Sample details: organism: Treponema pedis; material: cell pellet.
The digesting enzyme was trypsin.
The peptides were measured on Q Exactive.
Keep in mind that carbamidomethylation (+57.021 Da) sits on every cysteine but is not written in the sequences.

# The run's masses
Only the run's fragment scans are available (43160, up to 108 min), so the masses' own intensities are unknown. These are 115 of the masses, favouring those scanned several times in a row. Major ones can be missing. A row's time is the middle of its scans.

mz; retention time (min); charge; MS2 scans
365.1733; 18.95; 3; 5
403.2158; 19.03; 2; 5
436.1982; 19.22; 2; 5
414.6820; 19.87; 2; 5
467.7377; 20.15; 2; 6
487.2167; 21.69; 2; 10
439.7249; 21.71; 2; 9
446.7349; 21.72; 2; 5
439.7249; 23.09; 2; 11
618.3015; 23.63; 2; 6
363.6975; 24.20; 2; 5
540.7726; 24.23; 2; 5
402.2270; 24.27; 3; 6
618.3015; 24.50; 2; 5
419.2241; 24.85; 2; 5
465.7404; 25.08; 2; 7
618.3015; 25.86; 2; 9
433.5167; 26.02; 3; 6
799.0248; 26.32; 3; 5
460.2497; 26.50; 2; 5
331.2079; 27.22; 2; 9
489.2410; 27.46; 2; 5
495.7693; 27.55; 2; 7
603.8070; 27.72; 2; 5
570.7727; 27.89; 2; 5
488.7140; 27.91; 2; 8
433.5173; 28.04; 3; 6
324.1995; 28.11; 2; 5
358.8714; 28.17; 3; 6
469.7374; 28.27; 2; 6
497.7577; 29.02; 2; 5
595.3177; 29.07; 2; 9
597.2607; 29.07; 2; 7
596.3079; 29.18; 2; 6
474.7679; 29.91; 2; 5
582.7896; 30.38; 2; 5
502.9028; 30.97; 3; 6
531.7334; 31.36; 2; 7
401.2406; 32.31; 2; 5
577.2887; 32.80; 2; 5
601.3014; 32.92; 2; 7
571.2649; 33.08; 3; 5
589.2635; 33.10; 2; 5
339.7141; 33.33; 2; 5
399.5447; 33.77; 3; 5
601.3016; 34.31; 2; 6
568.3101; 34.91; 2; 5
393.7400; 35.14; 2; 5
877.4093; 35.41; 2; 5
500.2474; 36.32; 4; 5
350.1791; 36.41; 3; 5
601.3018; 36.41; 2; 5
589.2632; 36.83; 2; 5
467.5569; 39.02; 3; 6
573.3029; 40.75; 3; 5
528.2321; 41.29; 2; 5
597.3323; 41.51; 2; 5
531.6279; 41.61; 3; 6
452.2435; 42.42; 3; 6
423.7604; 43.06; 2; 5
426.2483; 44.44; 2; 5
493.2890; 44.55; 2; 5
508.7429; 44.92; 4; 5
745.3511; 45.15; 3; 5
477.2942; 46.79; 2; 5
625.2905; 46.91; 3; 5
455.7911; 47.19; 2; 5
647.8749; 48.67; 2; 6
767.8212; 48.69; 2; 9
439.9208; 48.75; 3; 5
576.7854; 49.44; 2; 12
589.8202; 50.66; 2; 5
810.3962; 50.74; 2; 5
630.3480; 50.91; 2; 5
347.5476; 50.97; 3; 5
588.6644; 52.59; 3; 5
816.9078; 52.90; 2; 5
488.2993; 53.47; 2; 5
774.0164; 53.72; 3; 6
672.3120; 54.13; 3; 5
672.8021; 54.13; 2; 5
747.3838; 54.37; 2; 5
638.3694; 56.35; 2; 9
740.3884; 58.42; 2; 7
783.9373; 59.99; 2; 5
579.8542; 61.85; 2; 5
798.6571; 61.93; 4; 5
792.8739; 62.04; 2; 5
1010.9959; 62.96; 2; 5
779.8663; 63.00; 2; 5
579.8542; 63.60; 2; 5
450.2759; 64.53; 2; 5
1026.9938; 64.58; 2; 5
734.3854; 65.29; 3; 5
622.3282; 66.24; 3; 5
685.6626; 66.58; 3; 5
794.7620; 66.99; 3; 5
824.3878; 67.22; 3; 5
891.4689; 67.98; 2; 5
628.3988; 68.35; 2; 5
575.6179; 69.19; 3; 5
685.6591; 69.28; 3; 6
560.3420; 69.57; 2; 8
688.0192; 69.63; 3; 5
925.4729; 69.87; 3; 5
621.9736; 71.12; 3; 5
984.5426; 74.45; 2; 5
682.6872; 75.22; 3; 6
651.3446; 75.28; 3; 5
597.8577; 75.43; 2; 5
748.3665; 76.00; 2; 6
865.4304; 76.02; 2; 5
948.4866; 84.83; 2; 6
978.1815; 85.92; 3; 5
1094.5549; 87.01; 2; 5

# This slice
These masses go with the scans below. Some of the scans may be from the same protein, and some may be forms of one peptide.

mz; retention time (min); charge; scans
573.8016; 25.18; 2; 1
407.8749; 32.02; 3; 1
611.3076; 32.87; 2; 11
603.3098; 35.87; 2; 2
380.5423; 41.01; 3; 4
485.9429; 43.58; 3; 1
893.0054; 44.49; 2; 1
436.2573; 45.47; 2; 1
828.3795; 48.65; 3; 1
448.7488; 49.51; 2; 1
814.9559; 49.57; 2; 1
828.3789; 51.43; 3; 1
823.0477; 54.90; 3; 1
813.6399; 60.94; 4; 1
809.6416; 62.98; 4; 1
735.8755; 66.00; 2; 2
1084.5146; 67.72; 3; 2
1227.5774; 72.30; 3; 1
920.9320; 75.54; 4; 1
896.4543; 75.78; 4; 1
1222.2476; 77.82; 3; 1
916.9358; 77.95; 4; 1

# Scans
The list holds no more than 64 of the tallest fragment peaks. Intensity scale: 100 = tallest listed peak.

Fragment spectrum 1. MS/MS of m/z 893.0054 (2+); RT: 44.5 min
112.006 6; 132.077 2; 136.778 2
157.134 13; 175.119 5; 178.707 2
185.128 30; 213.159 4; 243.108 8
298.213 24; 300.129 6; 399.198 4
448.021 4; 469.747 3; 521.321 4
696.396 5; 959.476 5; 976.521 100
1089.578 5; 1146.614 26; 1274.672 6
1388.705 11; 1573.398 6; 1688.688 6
Suggested sequence: AIIVNQGIPGTAEAFKR
Probability correct: 99%
Next best: none found
Annotated peaks: 157.13 (a2), 175.12 (y1), 185.13 (b2), 213.16 (internal IV), 243.11 (internal NQ), 298.21 (b3), 300.13 (internal NQG), 399.20 (internal VNQG), 521.32 (y4), 696.40 (b7), 959.48 (y9-NH3), 976.52 (y9), 1146.61 (y11), 1274.67 (y12), 1388.71 (y13)

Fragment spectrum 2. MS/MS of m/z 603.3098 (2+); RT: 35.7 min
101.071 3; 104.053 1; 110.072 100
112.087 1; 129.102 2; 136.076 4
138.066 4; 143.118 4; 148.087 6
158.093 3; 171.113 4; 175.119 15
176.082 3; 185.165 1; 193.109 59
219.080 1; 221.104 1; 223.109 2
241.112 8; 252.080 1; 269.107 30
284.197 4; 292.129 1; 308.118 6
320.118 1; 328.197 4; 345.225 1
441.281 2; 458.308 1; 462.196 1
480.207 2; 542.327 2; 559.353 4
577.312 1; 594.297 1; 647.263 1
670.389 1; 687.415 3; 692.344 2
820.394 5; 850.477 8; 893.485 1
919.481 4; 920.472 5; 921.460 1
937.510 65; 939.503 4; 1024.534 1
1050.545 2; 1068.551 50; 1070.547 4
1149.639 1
Suggested sequence: HMSYQTLGLR
Probability correct: 99%
Next best: none found
Annotated peaks: 101.07 (immonium Q), 104.05 (immonium M), 110.07 (immonium H), 112.09 (immonium R-NH3), 136.08 (immonium Y), 143.12 (internal LG-CO), 158.09 (y1-NH3), 171.11 (internal LG), 175.12 (y1), 219.08 (internal MS), 241.11 (a2), 269.11 (b2), 284.20 (internal LGL), 292.13 (internal YQ), 328.20 (y3-NH3), 345.23 (y3), 441.28 (y4-NH3), 458.31 (y4), 480.21 (internal SYQT), 542.33 (y5-NH3), 559.35 (y5), 647.26 (b5), 670.39 (y6-NH3), 687.42 (y6), 850.48 (y7), 937.51 (y8), 1050.55 (y9-H2O), 1068.55 (y9)

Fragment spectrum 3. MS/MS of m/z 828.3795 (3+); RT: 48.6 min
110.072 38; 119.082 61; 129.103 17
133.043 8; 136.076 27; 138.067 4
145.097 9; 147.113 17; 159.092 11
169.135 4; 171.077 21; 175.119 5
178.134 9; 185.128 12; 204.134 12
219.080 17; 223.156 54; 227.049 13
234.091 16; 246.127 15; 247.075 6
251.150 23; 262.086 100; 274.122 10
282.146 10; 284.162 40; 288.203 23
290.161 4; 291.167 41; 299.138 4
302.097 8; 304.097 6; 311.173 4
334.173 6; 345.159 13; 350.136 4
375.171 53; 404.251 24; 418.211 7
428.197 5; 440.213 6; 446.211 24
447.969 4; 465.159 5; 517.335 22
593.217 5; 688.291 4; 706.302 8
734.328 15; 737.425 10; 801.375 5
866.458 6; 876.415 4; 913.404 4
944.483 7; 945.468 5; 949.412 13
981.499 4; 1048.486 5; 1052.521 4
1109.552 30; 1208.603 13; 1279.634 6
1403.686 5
Suggested sequence: DMGAAYHIGIM[Oxidation]TGTVSQSEDDLR
Probability correct: 90%
Next best: none found
Annotated peaks: 110.07 (immonium H), 136.08 (immonium Y), 175.12 (y1), 219.08 (a2), 247.08 (b2), 288.20 (y2), 304.10 (b3), 734.33 (y6), 949.41 (y8), 1048.49 (y9)
Looks chimeric with: TCLAVGADEGYLISGK (2+, m/z 827.41): 147.11 (y1), 204.13 (y2), 262.09 (b2), 291.17 (y3), 375.17 (b3), 404.25 (y4), 517.34 (y5), 866.46 (y8), 1052.52 (y10), 1109.55 (y11)

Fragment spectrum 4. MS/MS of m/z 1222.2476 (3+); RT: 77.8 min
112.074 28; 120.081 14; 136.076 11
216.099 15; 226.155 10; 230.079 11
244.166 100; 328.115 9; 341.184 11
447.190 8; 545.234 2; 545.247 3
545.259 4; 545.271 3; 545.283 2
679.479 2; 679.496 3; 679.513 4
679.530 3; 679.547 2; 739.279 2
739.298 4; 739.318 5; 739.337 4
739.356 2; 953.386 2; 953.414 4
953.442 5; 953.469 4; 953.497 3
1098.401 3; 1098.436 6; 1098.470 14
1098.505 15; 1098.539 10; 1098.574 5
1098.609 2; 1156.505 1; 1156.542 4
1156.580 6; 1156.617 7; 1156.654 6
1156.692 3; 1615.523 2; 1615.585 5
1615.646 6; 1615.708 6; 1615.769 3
Suggested sequence: DGGMIQHITYPDDFMSQQETTISQIVALADDPK
Probability correct: 60%
Next best: none found
Annotated peaks: 120.08 (immonium F), 136.08 (immonium Y), 216.10 (internal SQ), 226.16 (y2-H2O), 230.08 (b3), 244.17 (y2), 328.12 (internal PDD), 341.18 (y3-H2O), 545.26 (y5), 739.32 (b7), 953.44 (b9), 1098.51 (b10-H2O), 1156.62 (y11)

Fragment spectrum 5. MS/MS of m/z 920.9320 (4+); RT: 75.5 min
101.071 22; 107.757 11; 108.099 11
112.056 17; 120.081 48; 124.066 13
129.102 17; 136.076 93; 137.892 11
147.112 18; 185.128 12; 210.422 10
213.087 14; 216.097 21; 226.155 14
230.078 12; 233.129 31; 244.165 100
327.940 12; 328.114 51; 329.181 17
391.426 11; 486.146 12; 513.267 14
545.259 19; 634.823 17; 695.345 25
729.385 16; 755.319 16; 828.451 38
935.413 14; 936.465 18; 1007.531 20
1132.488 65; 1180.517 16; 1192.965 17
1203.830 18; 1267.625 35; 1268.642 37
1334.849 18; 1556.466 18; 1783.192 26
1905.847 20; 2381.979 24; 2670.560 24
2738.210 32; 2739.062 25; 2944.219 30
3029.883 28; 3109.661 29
Suggested sequence: DGGM[Oxidation]IQHITYPDDFMSQQETTISQIVALADDPK
Probability correct: 85%
Next best: none found
Annotated peaks: 101.07 (immonium Q), 120.08 (immonium F), 129.10 (y1-H2O), 136.08 (immonium Y), 147.11 (y1), 226.16 (y2-H2O), 230.08 (b3), 244.17 (y2), 328.11 (internal PDD), 329.18 (internal ISQ), 545.26 (y5), 729.39 (y7), 755.32 (b7), 828.45 (y8)

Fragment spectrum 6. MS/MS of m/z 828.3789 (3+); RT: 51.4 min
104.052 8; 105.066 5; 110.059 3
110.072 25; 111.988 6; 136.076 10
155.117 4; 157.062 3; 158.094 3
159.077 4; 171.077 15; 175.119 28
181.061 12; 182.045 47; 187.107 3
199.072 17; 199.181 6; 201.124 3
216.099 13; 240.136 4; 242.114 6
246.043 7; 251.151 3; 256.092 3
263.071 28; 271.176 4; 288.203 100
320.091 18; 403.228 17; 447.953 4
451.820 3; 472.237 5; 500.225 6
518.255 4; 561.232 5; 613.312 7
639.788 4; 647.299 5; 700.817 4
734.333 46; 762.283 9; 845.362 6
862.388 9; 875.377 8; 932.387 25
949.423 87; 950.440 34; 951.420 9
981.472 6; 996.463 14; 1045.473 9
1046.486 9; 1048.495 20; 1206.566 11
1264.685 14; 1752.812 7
The same precursor as scan 3, but 3 min later. A modification may sit on another residue here, which would move the fragments between the two sites. Recurring here: that scan's y1, y2, y6, y8 and y9.
Suggested sequence: DM[Oxidation]GAAYHIGIMTGTVSQSEDDLR
Probability correct: 99%
Next best: none found
Annotated peaks: 104.05 (immonium M), 110.07 (immonium H), 136.08 (immonium Y), 158.09 (y1-NH3), 159.08 (internal TG), 175.12 (y1), 187.11 (internal VS), 199.07 (b2-CH4SO), 201.12 (internal TV), 216.10 (internal SQ), 251.15 (internal HI), 256.09 (b3-CH4SO), 263.07 (b2), 271.18 (y2-NH3), 288.20 (y2), 320.09 (b3), 403.23 (y3), 518.26 (y4), 561.23 (b6-CH4SO), 647.30 (y5), 734.33 (y6), 762.28 (b7), 845.36 (y7-NH3), 862.39 (y7), 875.38 (b8), 932.39 (b9), 949.42 (y8), 1045.47 (b10), 1048.50 (y9), 1206.57 (y11)

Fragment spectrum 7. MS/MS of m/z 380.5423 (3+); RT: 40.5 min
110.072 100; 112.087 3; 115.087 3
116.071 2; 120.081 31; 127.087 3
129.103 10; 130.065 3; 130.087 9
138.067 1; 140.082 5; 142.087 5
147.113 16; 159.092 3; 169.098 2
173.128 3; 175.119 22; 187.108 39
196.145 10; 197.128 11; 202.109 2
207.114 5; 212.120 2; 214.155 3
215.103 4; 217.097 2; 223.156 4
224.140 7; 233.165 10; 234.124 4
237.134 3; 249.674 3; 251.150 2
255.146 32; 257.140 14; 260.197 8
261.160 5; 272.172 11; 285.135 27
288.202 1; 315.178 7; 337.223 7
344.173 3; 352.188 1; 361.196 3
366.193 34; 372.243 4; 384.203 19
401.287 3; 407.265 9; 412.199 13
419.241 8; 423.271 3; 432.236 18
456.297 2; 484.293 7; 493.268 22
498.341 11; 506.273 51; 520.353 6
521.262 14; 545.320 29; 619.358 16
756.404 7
Suggested sequence: HFVHISFPR
Probability correct: 99%
Next best: none found
Annotated peaks: 110.07 (immonium H), 112.09 (immonium R-NH3), 120.08 (immonium F), 175.12 (y1), 223.16 (internal HI-CO), 237.13 (internal VH), 251.15 (internal HI), 255.15 (y2-NH3), 257.14 (a2), 272.17 (y2), 285.14 (b2), 352.19 (b6-H2O++), 361.20 (b6++), 366.19 (b3-H2O), 384.20 (b3), 419.24 (y3), 493.27 (y8-NH3++), 506.27 (y4), 521.26 (b4), 619.36 (y5)

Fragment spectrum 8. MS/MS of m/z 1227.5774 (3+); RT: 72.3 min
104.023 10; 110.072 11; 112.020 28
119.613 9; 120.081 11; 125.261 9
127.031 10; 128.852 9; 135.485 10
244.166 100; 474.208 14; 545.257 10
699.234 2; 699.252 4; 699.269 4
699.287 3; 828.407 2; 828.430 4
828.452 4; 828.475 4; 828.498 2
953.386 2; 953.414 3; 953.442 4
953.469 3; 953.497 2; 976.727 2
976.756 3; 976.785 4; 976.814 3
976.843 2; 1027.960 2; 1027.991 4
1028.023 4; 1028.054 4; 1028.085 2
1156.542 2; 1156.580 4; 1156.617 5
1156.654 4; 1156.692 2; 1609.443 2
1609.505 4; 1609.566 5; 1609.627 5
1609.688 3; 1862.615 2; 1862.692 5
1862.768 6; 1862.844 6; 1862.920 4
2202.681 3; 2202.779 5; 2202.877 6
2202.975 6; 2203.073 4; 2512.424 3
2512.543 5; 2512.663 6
The same neutral mass as scan 5, at another charge, but 3 min earlier. A modification may sit on another residue here, which would move the fragments between the two sites. Recurring here: scan 5's y2, y5 and y8.
Suggested sequence: DGGMIQHITYPDDFM[Oxidation]SQQETTISQIVALADDPK
Probability correct: 60%
Next best: none found
Annotated peaks: 110.07 (immonium H), 120.08 (immonium F), 244.17 (y2), 474.21 (b5), 545.26 (y5), 828.45 (y8), 953.44 (b9), 1156.62 (y11)

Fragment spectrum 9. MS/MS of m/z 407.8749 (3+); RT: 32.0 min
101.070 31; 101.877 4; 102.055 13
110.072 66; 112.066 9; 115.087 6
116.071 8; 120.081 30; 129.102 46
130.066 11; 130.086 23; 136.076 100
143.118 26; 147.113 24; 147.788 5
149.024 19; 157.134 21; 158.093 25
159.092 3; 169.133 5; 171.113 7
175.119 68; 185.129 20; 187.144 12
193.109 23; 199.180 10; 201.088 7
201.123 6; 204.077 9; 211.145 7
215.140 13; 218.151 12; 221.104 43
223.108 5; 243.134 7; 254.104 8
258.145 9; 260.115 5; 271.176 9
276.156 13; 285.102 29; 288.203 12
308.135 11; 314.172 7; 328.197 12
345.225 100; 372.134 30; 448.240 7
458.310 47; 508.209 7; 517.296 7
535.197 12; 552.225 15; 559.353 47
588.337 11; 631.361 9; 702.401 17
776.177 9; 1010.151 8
Compared with scan 2, the neutral mass is about 16.00 Da heavier. Shared peaks include that scan's y1, y3, y4 and y5. Shifted by that mass: that scan's b2 to 285.10.
Suggested sequence: HM[Oxidation]SYQTLGLR
Probability correct: 99%
Next best: none found
Annotated peaks: 101.07 (immonium Q), 110.07 (immonium H), 136.08 (immonium Y), 143.12 (internal LG-CO), 158.09 (y1-NH3), 171.11 (internal LG), 175.12 (y1), 187.14 (internal TL-CO), 215.14 (internal TL), 221.10 (b2-CH4SO), 271.18 (y2-NH3), 285.10 (b2), 288.20 (y2), 308.14 (b3-CH4SO), 328.20 (y3-NH3), 345.23 (y3), 372.13 (b3), 458.31 (y4), 535.20 (b4), 559.35 (y5)

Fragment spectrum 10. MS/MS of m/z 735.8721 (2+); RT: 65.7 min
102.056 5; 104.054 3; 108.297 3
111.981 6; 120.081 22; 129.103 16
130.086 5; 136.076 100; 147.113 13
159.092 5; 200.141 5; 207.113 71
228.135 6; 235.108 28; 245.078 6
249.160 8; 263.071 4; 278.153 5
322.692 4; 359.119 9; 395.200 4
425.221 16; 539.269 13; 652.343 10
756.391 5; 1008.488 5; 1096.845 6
Suggested sequence: unknown

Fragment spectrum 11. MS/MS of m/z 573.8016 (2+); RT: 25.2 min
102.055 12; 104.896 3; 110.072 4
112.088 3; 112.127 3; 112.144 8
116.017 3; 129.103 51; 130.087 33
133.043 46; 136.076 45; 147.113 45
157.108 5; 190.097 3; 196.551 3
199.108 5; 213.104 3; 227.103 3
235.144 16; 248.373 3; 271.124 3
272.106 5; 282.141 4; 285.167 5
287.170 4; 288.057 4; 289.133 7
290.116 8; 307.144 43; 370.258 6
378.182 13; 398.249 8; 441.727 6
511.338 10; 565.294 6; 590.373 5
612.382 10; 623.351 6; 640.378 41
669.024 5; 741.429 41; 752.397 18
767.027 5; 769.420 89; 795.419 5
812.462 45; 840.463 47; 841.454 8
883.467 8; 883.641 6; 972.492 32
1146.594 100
Suggested sequence: RQILEEACK
Probability correct: 99%
Next best: none found
Annotated peaks: 102.06 (immonium E), 112.09 (immonium R-NH3), 129.10 (y1-H2O), 130.09 (y1-NH3), 133.04 (immonium C(cam)), 147.11 (y1), 285.17 (b2), 289.13 (y2-H2O), 290.12 (y2-NH3), 307.14 (y2), 370.26 (a3), 378.18 (y3), 398.25 (b3), 511.34 (b4), 565.29 (parent-NH3++), 612.38 (a5), 623.35 (b5-NH3), 640.38 (b5), 741.43 (a6), 752.40 (b6-NH3), 769.42 (b6), 812.46 (a7), 840.46 (b7), 972.49 (y8-H2O), 1146.59 (parent)

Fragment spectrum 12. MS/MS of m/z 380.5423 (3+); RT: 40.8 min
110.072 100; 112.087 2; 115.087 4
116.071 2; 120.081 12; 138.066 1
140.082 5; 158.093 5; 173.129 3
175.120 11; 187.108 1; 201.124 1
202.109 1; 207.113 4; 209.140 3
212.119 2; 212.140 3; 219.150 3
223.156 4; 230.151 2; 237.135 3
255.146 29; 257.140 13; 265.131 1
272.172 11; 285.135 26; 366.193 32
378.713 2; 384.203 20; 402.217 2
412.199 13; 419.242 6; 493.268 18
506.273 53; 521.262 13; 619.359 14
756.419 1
The same precursor as scan 7 and at about the same time. The peaks in common include scan 7's b2, b3, b4, y1, y2, y3, y4 and y5.
Suggested sequence: HFVHISFPR
Probability correct: 99%
Next best: none found
Annotated peaks: 110.07 (immonium H), 112.09 (immonium R-NH3), 120.08 (immonium F), 158.09 (y1-NH3), 173.13 (internal IS-CO), 175.12 (y1), 201.12 (internal IS), 209.14 (internal VH-CO), 237.14 (internal VH), 255.15 (y2-NH3), 257.14 (a2), 272.17 (y2), 285.14 (b2), 366.19 (b3-H2O), 378.71 (y6++), 384.20 (b3), 402.22 (y3-NH3), 419.24 (y3), 493.27 (y8-NH3++), 506.27 (y4), 521.26 (b4), 619.36 (y5), 756.42 (y6)

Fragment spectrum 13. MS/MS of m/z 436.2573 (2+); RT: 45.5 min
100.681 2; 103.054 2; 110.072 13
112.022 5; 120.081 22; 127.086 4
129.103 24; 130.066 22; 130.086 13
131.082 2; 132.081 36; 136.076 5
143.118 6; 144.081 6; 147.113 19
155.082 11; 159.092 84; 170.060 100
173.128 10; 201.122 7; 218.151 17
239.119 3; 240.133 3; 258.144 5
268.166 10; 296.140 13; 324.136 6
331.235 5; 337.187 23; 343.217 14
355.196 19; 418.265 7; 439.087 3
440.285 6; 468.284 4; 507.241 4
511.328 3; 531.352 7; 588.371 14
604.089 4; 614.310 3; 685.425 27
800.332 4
Suggested sequence: WPGLSIAK
Probability correct: 99%
Next best: none found
Annotated peaks: 129.10 (y1-H2O), 130.09 (y1-NH3), 147.11 (y1), 159.09 (immonium W), 201.12 (y2-NH3), 218.15 (y2), 240.13 (internal GLS-H2O), 258.14 (internal GLS), 268.17 (internal PGL), 331.24 (y3), 343.22 (y7++), 355.20 (internal PGLS), 418.27 (y4), 468.28 (internal PGLSI), 531.35 (y5), 588.37 (y6), 685.43 (y7)

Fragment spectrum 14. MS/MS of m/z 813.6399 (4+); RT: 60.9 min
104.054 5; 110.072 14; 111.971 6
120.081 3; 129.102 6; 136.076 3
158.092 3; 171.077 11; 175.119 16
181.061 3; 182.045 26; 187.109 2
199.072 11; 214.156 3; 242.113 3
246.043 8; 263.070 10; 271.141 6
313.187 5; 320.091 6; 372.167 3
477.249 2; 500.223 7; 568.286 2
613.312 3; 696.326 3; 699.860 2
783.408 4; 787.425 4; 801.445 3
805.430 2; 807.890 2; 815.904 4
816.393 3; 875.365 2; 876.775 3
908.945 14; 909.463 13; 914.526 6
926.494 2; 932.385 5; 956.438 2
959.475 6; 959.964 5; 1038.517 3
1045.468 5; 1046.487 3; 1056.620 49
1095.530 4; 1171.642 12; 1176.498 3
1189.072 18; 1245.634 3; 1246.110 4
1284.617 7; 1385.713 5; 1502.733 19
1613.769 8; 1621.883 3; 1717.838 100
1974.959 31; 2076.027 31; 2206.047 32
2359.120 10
Relative to scan 3, the neutral mass is about 768.41 Da heavier. Recurring here: that scan's y1. Shifted by that mass: that scan's y2 to 1056.62 (y9 here), y6 to 1502.73 (y13 here), y8 to 1717.84 (y15 here).
Suggested sequence: DM[Oxidation]GAAYHIGIMTGTVSQSEDDLRGAEELIR
Probability correct: 99%
Next best: none found
Annotated peaks: 104.05 (immonium M), 110.07 (immonium H), 136.08 (immonium Y), 158.09 (y1-NH3), 175.12 (y1), 187.11 (internal VS), 199.07 (b2-CH4SO), 263.07 (b2), 320.09 (b3), 372.17 (internal AYH), 699.86 (y12-NH3++), 787.43 (y7), 815.90 (y14++), 875.37 (b8), 908.95 (y16++), 926.49 (y8-NH3), 932.39 (b9), 959.48 (y17++), 1038.52 (y19++), 1045.47 (b10), 1056.62 (y9), 1095.53 (y20-NH3++), 1171.64 (y10), 1176.50 (b11), 1189.07 (y22++), 1245.63 (y23++), 1502.73 (y13), 1613.77 (y14-NH3), 1717.84 (y15), 1974.96 (y18), 2076.03 (y19), 2359.12 (y22-H2O)

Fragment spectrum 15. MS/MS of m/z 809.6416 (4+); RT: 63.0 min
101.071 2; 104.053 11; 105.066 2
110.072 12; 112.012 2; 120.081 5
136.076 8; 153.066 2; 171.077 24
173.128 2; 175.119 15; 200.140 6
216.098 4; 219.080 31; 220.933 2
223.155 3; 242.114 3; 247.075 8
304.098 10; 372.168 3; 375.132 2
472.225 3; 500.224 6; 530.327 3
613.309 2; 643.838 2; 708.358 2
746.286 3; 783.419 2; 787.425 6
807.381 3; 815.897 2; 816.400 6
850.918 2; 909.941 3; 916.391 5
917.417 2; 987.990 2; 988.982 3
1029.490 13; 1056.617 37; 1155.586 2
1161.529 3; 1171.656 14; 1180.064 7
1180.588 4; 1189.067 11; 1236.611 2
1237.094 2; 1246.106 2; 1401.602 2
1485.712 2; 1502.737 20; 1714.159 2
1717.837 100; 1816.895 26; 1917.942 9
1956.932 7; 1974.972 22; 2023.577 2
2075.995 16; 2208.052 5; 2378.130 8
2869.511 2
Compared with scan 14, this peptide measures about 15.99 Da lighter. Shared peaks include that scan's y9, y10, y13, y14++, y15, y18, y19 and y22++. Shifted by that mass: scan 14's b2 to 247.08, b3 to 304.10, b9 to 916.39, b10 to 1029.49.
Suggested sequence: DMGAAYHIGIMTGTVSQSEDDLRGAEELIR
Probability correct: 99%
Next best: none found
Annotated peaks: 101.07 (immonium Q), 104.05 (immonium M), 110.07 (immonium H), 136.08 (immonium Y), 175.12 (y1), 216.10 (internal SQ), 219.08 (a2), 247.08 (b2), 304.10 (b3), 372.17 (internal AYH), 375.13 (b4), 530.33 (y4), 643.84 (y11++), 708.36 (y12++), 746.29 (b7), 787.43 (y7), 807.38 (y14-NH3++), 815.90 (y14++), 850.92 (y15-NH3++), 916.39 (b9), 987.99 (y18++), 1029.49 (b10), 1056.62 (y9), 1171.66 (y10), 1180.06 (y22-H2O++), 1180.59 (y22-NH3++), 1189.07 (y22++), 1236.61 (y23-H2O++), 1237.09 (y23-NH3++), 1401.60 (b14-H2O), 1485.71 (y13-NH3), 1502.74 (y13), 1717.84 (y15), 1816.90 (y16), 1917.94 (y17), 1956.93 (y18-H2O), 1974.97 (y18), 2076.00 (y19)

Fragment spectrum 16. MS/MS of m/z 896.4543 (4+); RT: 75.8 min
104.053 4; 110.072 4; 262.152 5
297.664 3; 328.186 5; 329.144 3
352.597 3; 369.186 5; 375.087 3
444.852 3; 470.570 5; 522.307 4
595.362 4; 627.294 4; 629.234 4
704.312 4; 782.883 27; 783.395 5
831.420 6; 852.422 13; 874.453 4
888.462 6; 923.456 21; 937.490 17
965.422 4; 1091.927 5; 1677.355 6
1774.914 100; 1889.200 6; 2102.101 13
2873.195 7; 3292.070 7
Suggested sequence: RPDILLFAGEAHEDPLVIDAAADMVASQDFISR
Probability correct: 90%
Next best: none found
Annotated peaks: 104.05 (immonium M), 110.07 (immonium H), 262.15 (y2), 328.19 (internal VID), 329.14 (internal AGEA), 369.19 (b3), 522.31 (y4), 595.36 (b5), 782.88 (b14++), 831.42 (b15++), 852.42 (y7), 923.46 (y8), 937.49 (b17++), 1774.91 (b16), 2102.10 (b19)

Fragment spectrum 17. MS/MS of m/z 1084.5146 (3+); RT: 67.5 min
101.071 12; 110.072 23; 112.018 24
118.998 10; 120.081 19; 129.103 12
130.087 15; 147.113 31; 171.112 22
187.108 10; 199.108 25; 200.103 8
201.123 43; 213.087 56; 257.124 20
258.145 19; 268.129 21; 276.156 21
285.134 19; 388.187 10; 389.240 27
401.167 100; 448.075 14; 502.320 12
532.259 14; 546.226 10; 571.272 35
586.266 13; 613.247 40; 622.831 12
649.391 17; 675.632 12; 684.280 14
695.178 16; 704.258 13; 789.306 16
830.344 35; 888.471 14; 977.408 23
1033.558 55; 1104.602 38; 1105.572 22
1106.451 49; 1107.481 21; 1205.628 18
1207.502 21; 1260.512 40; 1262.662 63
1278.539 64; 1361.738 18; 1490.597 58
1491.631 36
Suggested sequence: DLGMEFHFETAPDPTSDVGTAGAQQFILEK
Probability correct: 99%
Next best: none found
Annotated peaks: 101.07 (immonium Q), 110.07 (immonium H), 120.08 (immonium F), 129.10 (y1-H2O), 130.09 (y1-NH3), 147.11 (y1), 171.11 (internal LG), 199.11 (internal PT), 200.10 (internal AQ), 201.12 (a2), 213.09 (internal PD), 257.12 (internal QQ), 258.15 (a3), 268.13 (b3-H2O), 276.16 (y2), 285.13 (internal FH), 389.24 (y3), 401.17 (internal DPTS), 502.32 (y4), 546.23 (b5), 613.25 (internal PDPTSD), 622.83 (y12-H2O++), 649.39 (y5), 830.34 (b7), 888.47 (y7-NH3), 977.41 (b8), 1033.56 (y9), 1104.60 (y10), 1106.45 (b9), 1205.63 (y11), 1207.50 (b10), 1260.51 (b11-H2O), 1262.66 (y12), 1278.54 (b11), 1361.74 (y13), 1490.60 (b13)

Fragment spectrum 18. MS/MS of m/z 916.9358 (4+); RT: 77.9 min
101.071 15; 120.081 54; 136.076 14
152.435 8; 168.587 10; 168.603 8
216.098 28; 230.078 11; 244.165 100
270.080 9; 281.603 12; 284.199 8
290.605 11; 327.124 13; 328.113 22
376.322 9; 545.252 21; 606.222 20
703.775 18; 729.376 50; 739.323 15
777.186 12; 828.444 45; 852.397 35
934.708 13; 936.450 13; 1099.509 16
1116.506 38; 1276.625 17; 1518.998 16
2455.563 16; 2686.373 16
Against scan 5, the neutral mass is about 15.98 Da lighter. The peaks in common include scan 5's b3, y2, y5, y7 and y8. Moved by the same mass: scan 5's b7 to 739.32.
Suggested sequence: DGGMIQHITYPDDFMSQQETTISQIVALADDPK
Probability correct: 90%
Next best: none found
Annotated peaks: 101.07 (immonium Q), 120.08 (immonium F), 136.08 (immonium Y), 216.10 (internal SQ), 230.08 (b3), 244.17 (y2), 328.11 (internal PDD), 545.25 (y5), 606.22 (internal PDDFM), 729.38 (y7), 739.32 (b7), 828.44 (y8), 852.40 (b8), 1099.51 (b10-NH3), 1116.51 (b10)

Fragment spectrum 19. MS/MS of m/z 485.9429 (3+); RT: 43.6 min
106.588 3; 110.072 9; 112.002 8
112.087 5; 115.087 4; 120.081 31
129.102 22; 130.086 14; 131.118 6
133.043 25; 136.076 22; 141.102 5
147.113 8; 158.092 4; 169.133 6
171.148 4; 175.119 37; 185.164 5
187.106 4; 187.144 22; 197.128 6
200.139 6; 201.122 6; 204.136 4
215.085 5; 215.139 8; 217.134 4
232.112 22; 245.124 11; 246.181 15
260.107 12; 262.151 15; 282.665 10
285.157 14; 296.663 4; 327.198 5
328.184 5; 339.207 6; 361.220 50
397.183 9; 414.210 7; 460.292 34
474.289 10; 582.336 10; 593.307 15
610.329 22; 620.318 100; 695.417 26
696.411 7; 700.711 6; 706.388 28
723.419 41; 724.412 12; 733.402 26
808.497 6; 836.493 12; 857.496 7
Suggested sequence: QERPVLLCVVSR
Probability correct: 99%
Next best: none found
Annotated peaks: 112.09 (immonium R-NH3), 133.04 (immonium C(cam)), 158.09 (y1-NH3), 169.13 (internal PV-CO), 175.12 (y1), 187.11 (internal VS), 197.13 (internal PV), 232.11 (internal CV-CO), 245.12 (y2-NH3), 260.11 (internal CV), 262.15 (y2), 296.66 (b5-H2O++), 361.22 (y3), 397.18 (b3-NH3), 414.21 (b3), 460.29 (y4), 582.34 (a5), 593.31 (b5-NH3), 610.33 (b5), 620.32 (y5), 695.42 (a6), 706.39 (b6-NH3), 723.42 (b6), 733.40 (y6), 836.49 (b7)

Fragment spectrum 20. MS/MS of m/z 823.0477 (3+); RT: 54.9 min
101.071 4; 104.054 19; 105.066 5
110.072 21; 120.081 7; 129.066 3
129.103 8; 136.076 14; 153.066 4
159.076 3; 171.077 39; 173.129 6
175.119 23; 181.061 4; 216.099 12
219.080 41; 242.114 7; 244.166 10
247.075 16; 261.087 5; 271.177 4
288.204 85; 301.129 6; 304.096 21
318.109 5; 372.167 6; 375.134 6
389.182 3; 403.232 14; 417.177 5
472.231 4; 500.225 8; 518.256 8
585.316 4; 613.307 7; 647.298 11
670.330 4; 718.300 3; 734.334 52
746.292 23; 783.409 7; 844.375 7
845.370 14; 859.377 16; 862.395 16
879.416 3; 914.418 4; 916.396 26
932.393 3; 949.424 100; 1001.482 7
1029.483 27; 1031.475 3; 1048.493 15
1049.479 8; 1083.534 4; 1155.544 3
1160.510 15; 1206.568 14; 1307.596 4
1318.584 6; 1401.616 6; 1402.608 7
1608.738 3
Compared with scan 6, this peptide measures about 15.99 Da lighter. Recurring here: that scan's y3, y4, y5, y6, y7, y8, y9 and y11. Moved by the same mass: that scan's b2 to 247.08, b3 to 304.10, b7 to 746.29, b8 to 859.38, b9 to 916.40.
Suggested sequence: DMGAAYHIGIMTGTVSQSEDDLR
Probability correct: 99%
Next best: none found
Annotated peaks: 101.07 (immonium Q), 104.05 (immonium M), 110.07 (immonium H), 129.07 (internal GA), 136.08 (immonium Y), 159.08 (internal TG), 175.12 (y1), 216.10 (internal SQ), 219.08 (a2), 247.08 (b2), 271.18 (y2-NH3), 288.20 (y2), 301.13 (internal YH), 304.10 (b3), 372.17 (internal AYH), 375.13 (b4), 403.23 (y3), 518.26 (y4), 647.30 (y5), 718.30 (a7), 734.33 (y6), 746.29 (b7), 844.38 (y7-H2O), 845.37 (y7-NH3), 859.38 (b8), 862.40 (y7), 916.40 (b9), 932.39 (y8-NH3), 949.42 (y8), 1001.48 (a10), 1029.48 (b10), 1031.48 (y9-NH3), 1048.49 (y9), 1160.51 (b11), 1206.57 (y11), 1307.60 (y12), 1318.58 (b13), 1401.62 (b14-H2O), 1402.61 (b14-H2O isotope), 1608.74 (y15)

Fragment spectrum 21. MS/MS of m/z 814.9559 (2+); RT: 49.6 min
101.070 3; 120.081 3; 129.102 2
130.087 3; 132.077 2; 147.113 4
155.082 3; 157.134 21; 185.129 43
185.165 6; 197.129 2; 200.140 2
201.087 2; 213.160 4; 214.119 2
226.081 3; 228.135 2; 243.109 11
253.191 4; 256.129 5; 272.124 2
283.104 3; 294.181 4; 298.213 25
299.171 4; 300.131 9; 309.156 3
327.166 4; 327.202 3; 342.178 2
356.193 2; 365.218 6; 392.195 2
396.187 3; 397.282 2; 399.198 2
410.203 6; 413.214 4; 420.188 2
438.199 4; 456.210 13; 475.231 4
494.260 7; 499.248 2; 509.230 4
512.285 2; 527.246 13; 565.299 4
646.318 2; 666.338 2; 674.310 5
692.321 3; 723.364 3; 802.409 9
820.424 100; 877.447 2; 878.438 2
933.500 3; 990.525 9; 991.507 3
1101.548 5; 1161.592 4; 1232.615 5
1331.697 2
Compared with scan 1, this peptide measures about 156.10 Da lighter. Shared peaks include scan 1's b2 and b3. Shifted by that mass: that scan's y4 to 365.22 (y3 here), y9 to 820.42 (y8 here), y11 to 990.53 (y10 here), y13 to 1232.62 (y12 here).
Suggested sequence: AIIVNQGIPGTAEAFK
Probability correct: 99%
Next best: none found
Annotated peaks: 101.07 (immonium Q), 120.08 (immonium F), 129.10 (y1-H2O), 130.09 (y1-NH3), 147.11 (y1), 155.08 (internal PG), 157.13 (a2), 185.13 (b2), 185.17 (internal IV-CO), 201.09 (internal AE), 213.16 (internal IV), 214.12 (internal VN), 243.11 (internal NQ), 256.13 (internal PGT), 272.12 (internal AEA), 294.18 (y2), 298.21 (b3), 299.17 (internal QGI), 300.13 (internal NQG), 327.17 (internal PGTA), 327.20 (internal IVN), 342.18 (internal VNQ), 365.22 (y3), 397.28 (b4), 399.20 (internal VNQG), 413.21 (internal NQGI), 456.21 (internal PGTAE), 494.26 (y4), 527.25 (internal PGTAEA), 565.30 (y5), 666.34 (y6), 723.36 (y7), 802.41 (y8-H2O), 820.42 (y8), 933.50 (y9), 990.53 (y10), 1101.55 (y11-NH3), 1232.62 (y12), 1331.70 (y13)

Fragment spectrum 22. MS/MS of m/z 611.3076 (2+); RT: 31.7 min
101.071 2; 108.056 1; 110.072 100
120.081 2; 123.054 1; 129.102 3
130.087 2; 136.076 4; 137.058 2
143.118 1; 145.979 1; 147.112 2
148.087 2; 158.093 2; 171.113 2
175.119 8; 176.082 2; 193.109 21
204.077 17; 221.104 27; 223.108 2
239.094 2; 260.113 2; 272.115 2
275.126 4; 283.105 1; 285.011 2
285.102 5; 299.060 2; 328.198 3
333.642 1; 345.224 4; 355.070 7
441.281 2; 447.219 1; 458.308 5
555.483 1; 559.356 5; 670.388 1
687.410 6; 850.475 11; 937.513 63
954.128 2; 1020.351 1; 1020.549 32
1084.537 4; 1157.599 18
The same neutral mass as scan 9, in a different charge state and at about the same time. The peaks in common include scan 9's b2, y1, y3, y4 and y5.
Suggested sequence: HM[Oxidation]SYQTLGLR
Probability correct: 99%
Next best: none found
Annotated peaks: 101.07 (immonium Q), 110.07 (immonium H), 136.08 (immonium Y), 143.12 (internal LG-CO), 158.09 (y1-NH3), 171.11 (internal LG), 175.12 (y1), 221.10 (b2-CH4SO), 285.10 (b2), 328.20 (y3-NH3), 345.22 (y3), 441.28 (y4-NH3), 458.31 (y4), 559.36 (y5), 670.39 (y6-NH3), 687.41 (y6), 850.48 (y7), 937.51 (y8), 1020.55 (y9-CH4SO), 1084.54 (y9)

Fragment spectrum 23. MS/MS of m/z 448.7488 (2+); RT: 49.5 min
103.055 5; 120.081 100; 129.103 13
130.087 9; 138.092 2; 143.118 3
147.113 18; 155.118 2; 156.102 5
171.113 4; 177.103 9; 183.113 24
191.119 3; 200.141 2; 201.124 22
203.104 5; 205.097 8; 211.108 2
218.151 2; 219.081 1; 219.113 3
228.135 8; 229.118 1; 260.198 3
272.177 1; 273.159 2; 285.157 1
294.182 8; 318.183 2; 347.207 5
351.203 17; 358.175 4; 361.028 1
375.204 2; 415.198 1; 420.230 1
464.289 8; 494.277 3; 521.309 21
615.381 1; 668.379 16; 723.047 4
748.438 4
Suggested sequence: EVFGLGFK
Probability correct: 99%
Next best: none found
Annotated peaks: 120.08 (immonium F), 129.10 (y1-H2O), 130.09 (y1-NH3), 143.12 (internal GL-CO), 147.11 (y1), 171.11 (internal GL), 177.10 (internal FG-CO), 201.12 (a2), 205.10 (internal FG), 211.11 (b2-H2O), 228.14 (internal GLG), 229.12 (b2), 294.18 (y2), 318.18 (internal FGL), 351.20 (y3), 358.18 (b3-H2O), 375.20 (internal FGLG), 415.20 (b4-H2O), 464.29 (y4), 521.31 (y5), 668.38 (y6)

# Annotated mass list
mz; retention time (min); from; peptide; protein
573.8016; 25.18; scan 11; RQILEEACK; Lipoprotein (S6A1W7)
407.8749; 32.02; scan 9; HM[Oxidation]SYQTLGLR; Lipoprotein (S6A1W7)
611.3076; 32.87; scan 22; HM[Oxidation]SYQTLGLR; Lipoprotein (S6A1W7)
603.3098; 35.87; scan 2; HMSYQTLGLR; Lipoprotein (S6A1W7)
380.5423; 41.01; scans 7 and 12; HFVHISFPR; Lipoprotein (S6A1W7)
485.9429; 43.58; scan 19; QERPVLLCVVSR; DUF2179 domain-containing protein (S5ZU36)
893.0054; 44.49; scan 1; AIIVNQGIPGTAEAFKR; Lipoprotein (S6A1W7)
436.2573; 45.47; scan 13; WPGLSIAK; DUF2179 domain-containing protein (S5ZU36)
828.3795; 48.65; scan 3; DMGAAYHIGIM[Oxidation]TGTVSQSEDDLR; Lipoprotein (S6A1W7)
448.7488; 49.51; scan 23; EVFGLGFK; DUF2179 domain-containing protein (S5ZU36)
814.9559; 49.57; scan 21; AIIVNQGIPGTAEAFK; Lipoprotein (S6A1W7)
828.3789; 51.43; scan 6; DM[Oxidation]GAAYHIGIMTGTVSQSEDDLR; Lipoprotein (S6A1W7)
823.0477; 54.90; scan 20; DMGAAYHIGIMTGTVSQSEDDLR; Lipoprotein (S6A1W7)
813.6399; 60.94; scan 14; DM[Oxidation]GAAYHIGIMTGTVSQSEDDLRGAEELIR; Lipoprotein (S6A1W7)
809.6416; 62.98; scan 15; DMGAAYHIGIMTGTVSQSEDDLRGAEELIR; Lipoprotein (S6A1W7)
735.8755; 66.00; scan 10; unlabelled; -
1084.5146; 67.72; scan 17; DLGMEFHFETAPDPTSDVGTAGAQQFILEK; Lipoprotein (S6A1W7)
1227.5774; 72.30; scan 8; DGGMIQHITYPDDFM[Oxidation]SQQETTISQIVALADDPK (uncertain); Lipoprotein (S6A1W7), if the peptide is right
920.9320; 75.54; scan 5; DGGM[Oxidation]IQHITYPDDFMSQQETTISQIVALADDPK; Lipoprotein (S6A1W7)
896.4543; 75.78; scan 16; RPDILLFAGEAHEDPLVIDAAADMVASQDFISR; Lipoprotein (S6A1W7)
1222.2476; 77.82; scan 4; DGGMIQHITYPDDFMSQQETTISQIVALADDPK (uncertain); Lipoprotein (S6A1W7), if the peptide is right
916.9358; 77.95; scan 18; DGGMIQHITYPDDFMSQQETTISQIVALADDPK; Lipoprotein (S6A1W7)

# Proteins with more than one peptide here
- Scans 1, 2, 3, 5, 6, 7, 9, 11, 12, 14, 15, 16, 17, 18, 20, 21 and 22: 10 peptides of Lipoprotein (TPE_2481, S6A1W7, Treponema pedis). These scans cover residues 35-64, 71-103, 106-122, 127-159 and 174-231 of its 412 residues. Scans 4 and 8 may belong here too.
- Scans 13, 19 and 23: 3 peptides of DUF2179 domain-containing protein (TPE_1185, S5ZU36, Treponema pedis). These scans cover residues 150-157, 241-252 and 278-285 of its 286 residues.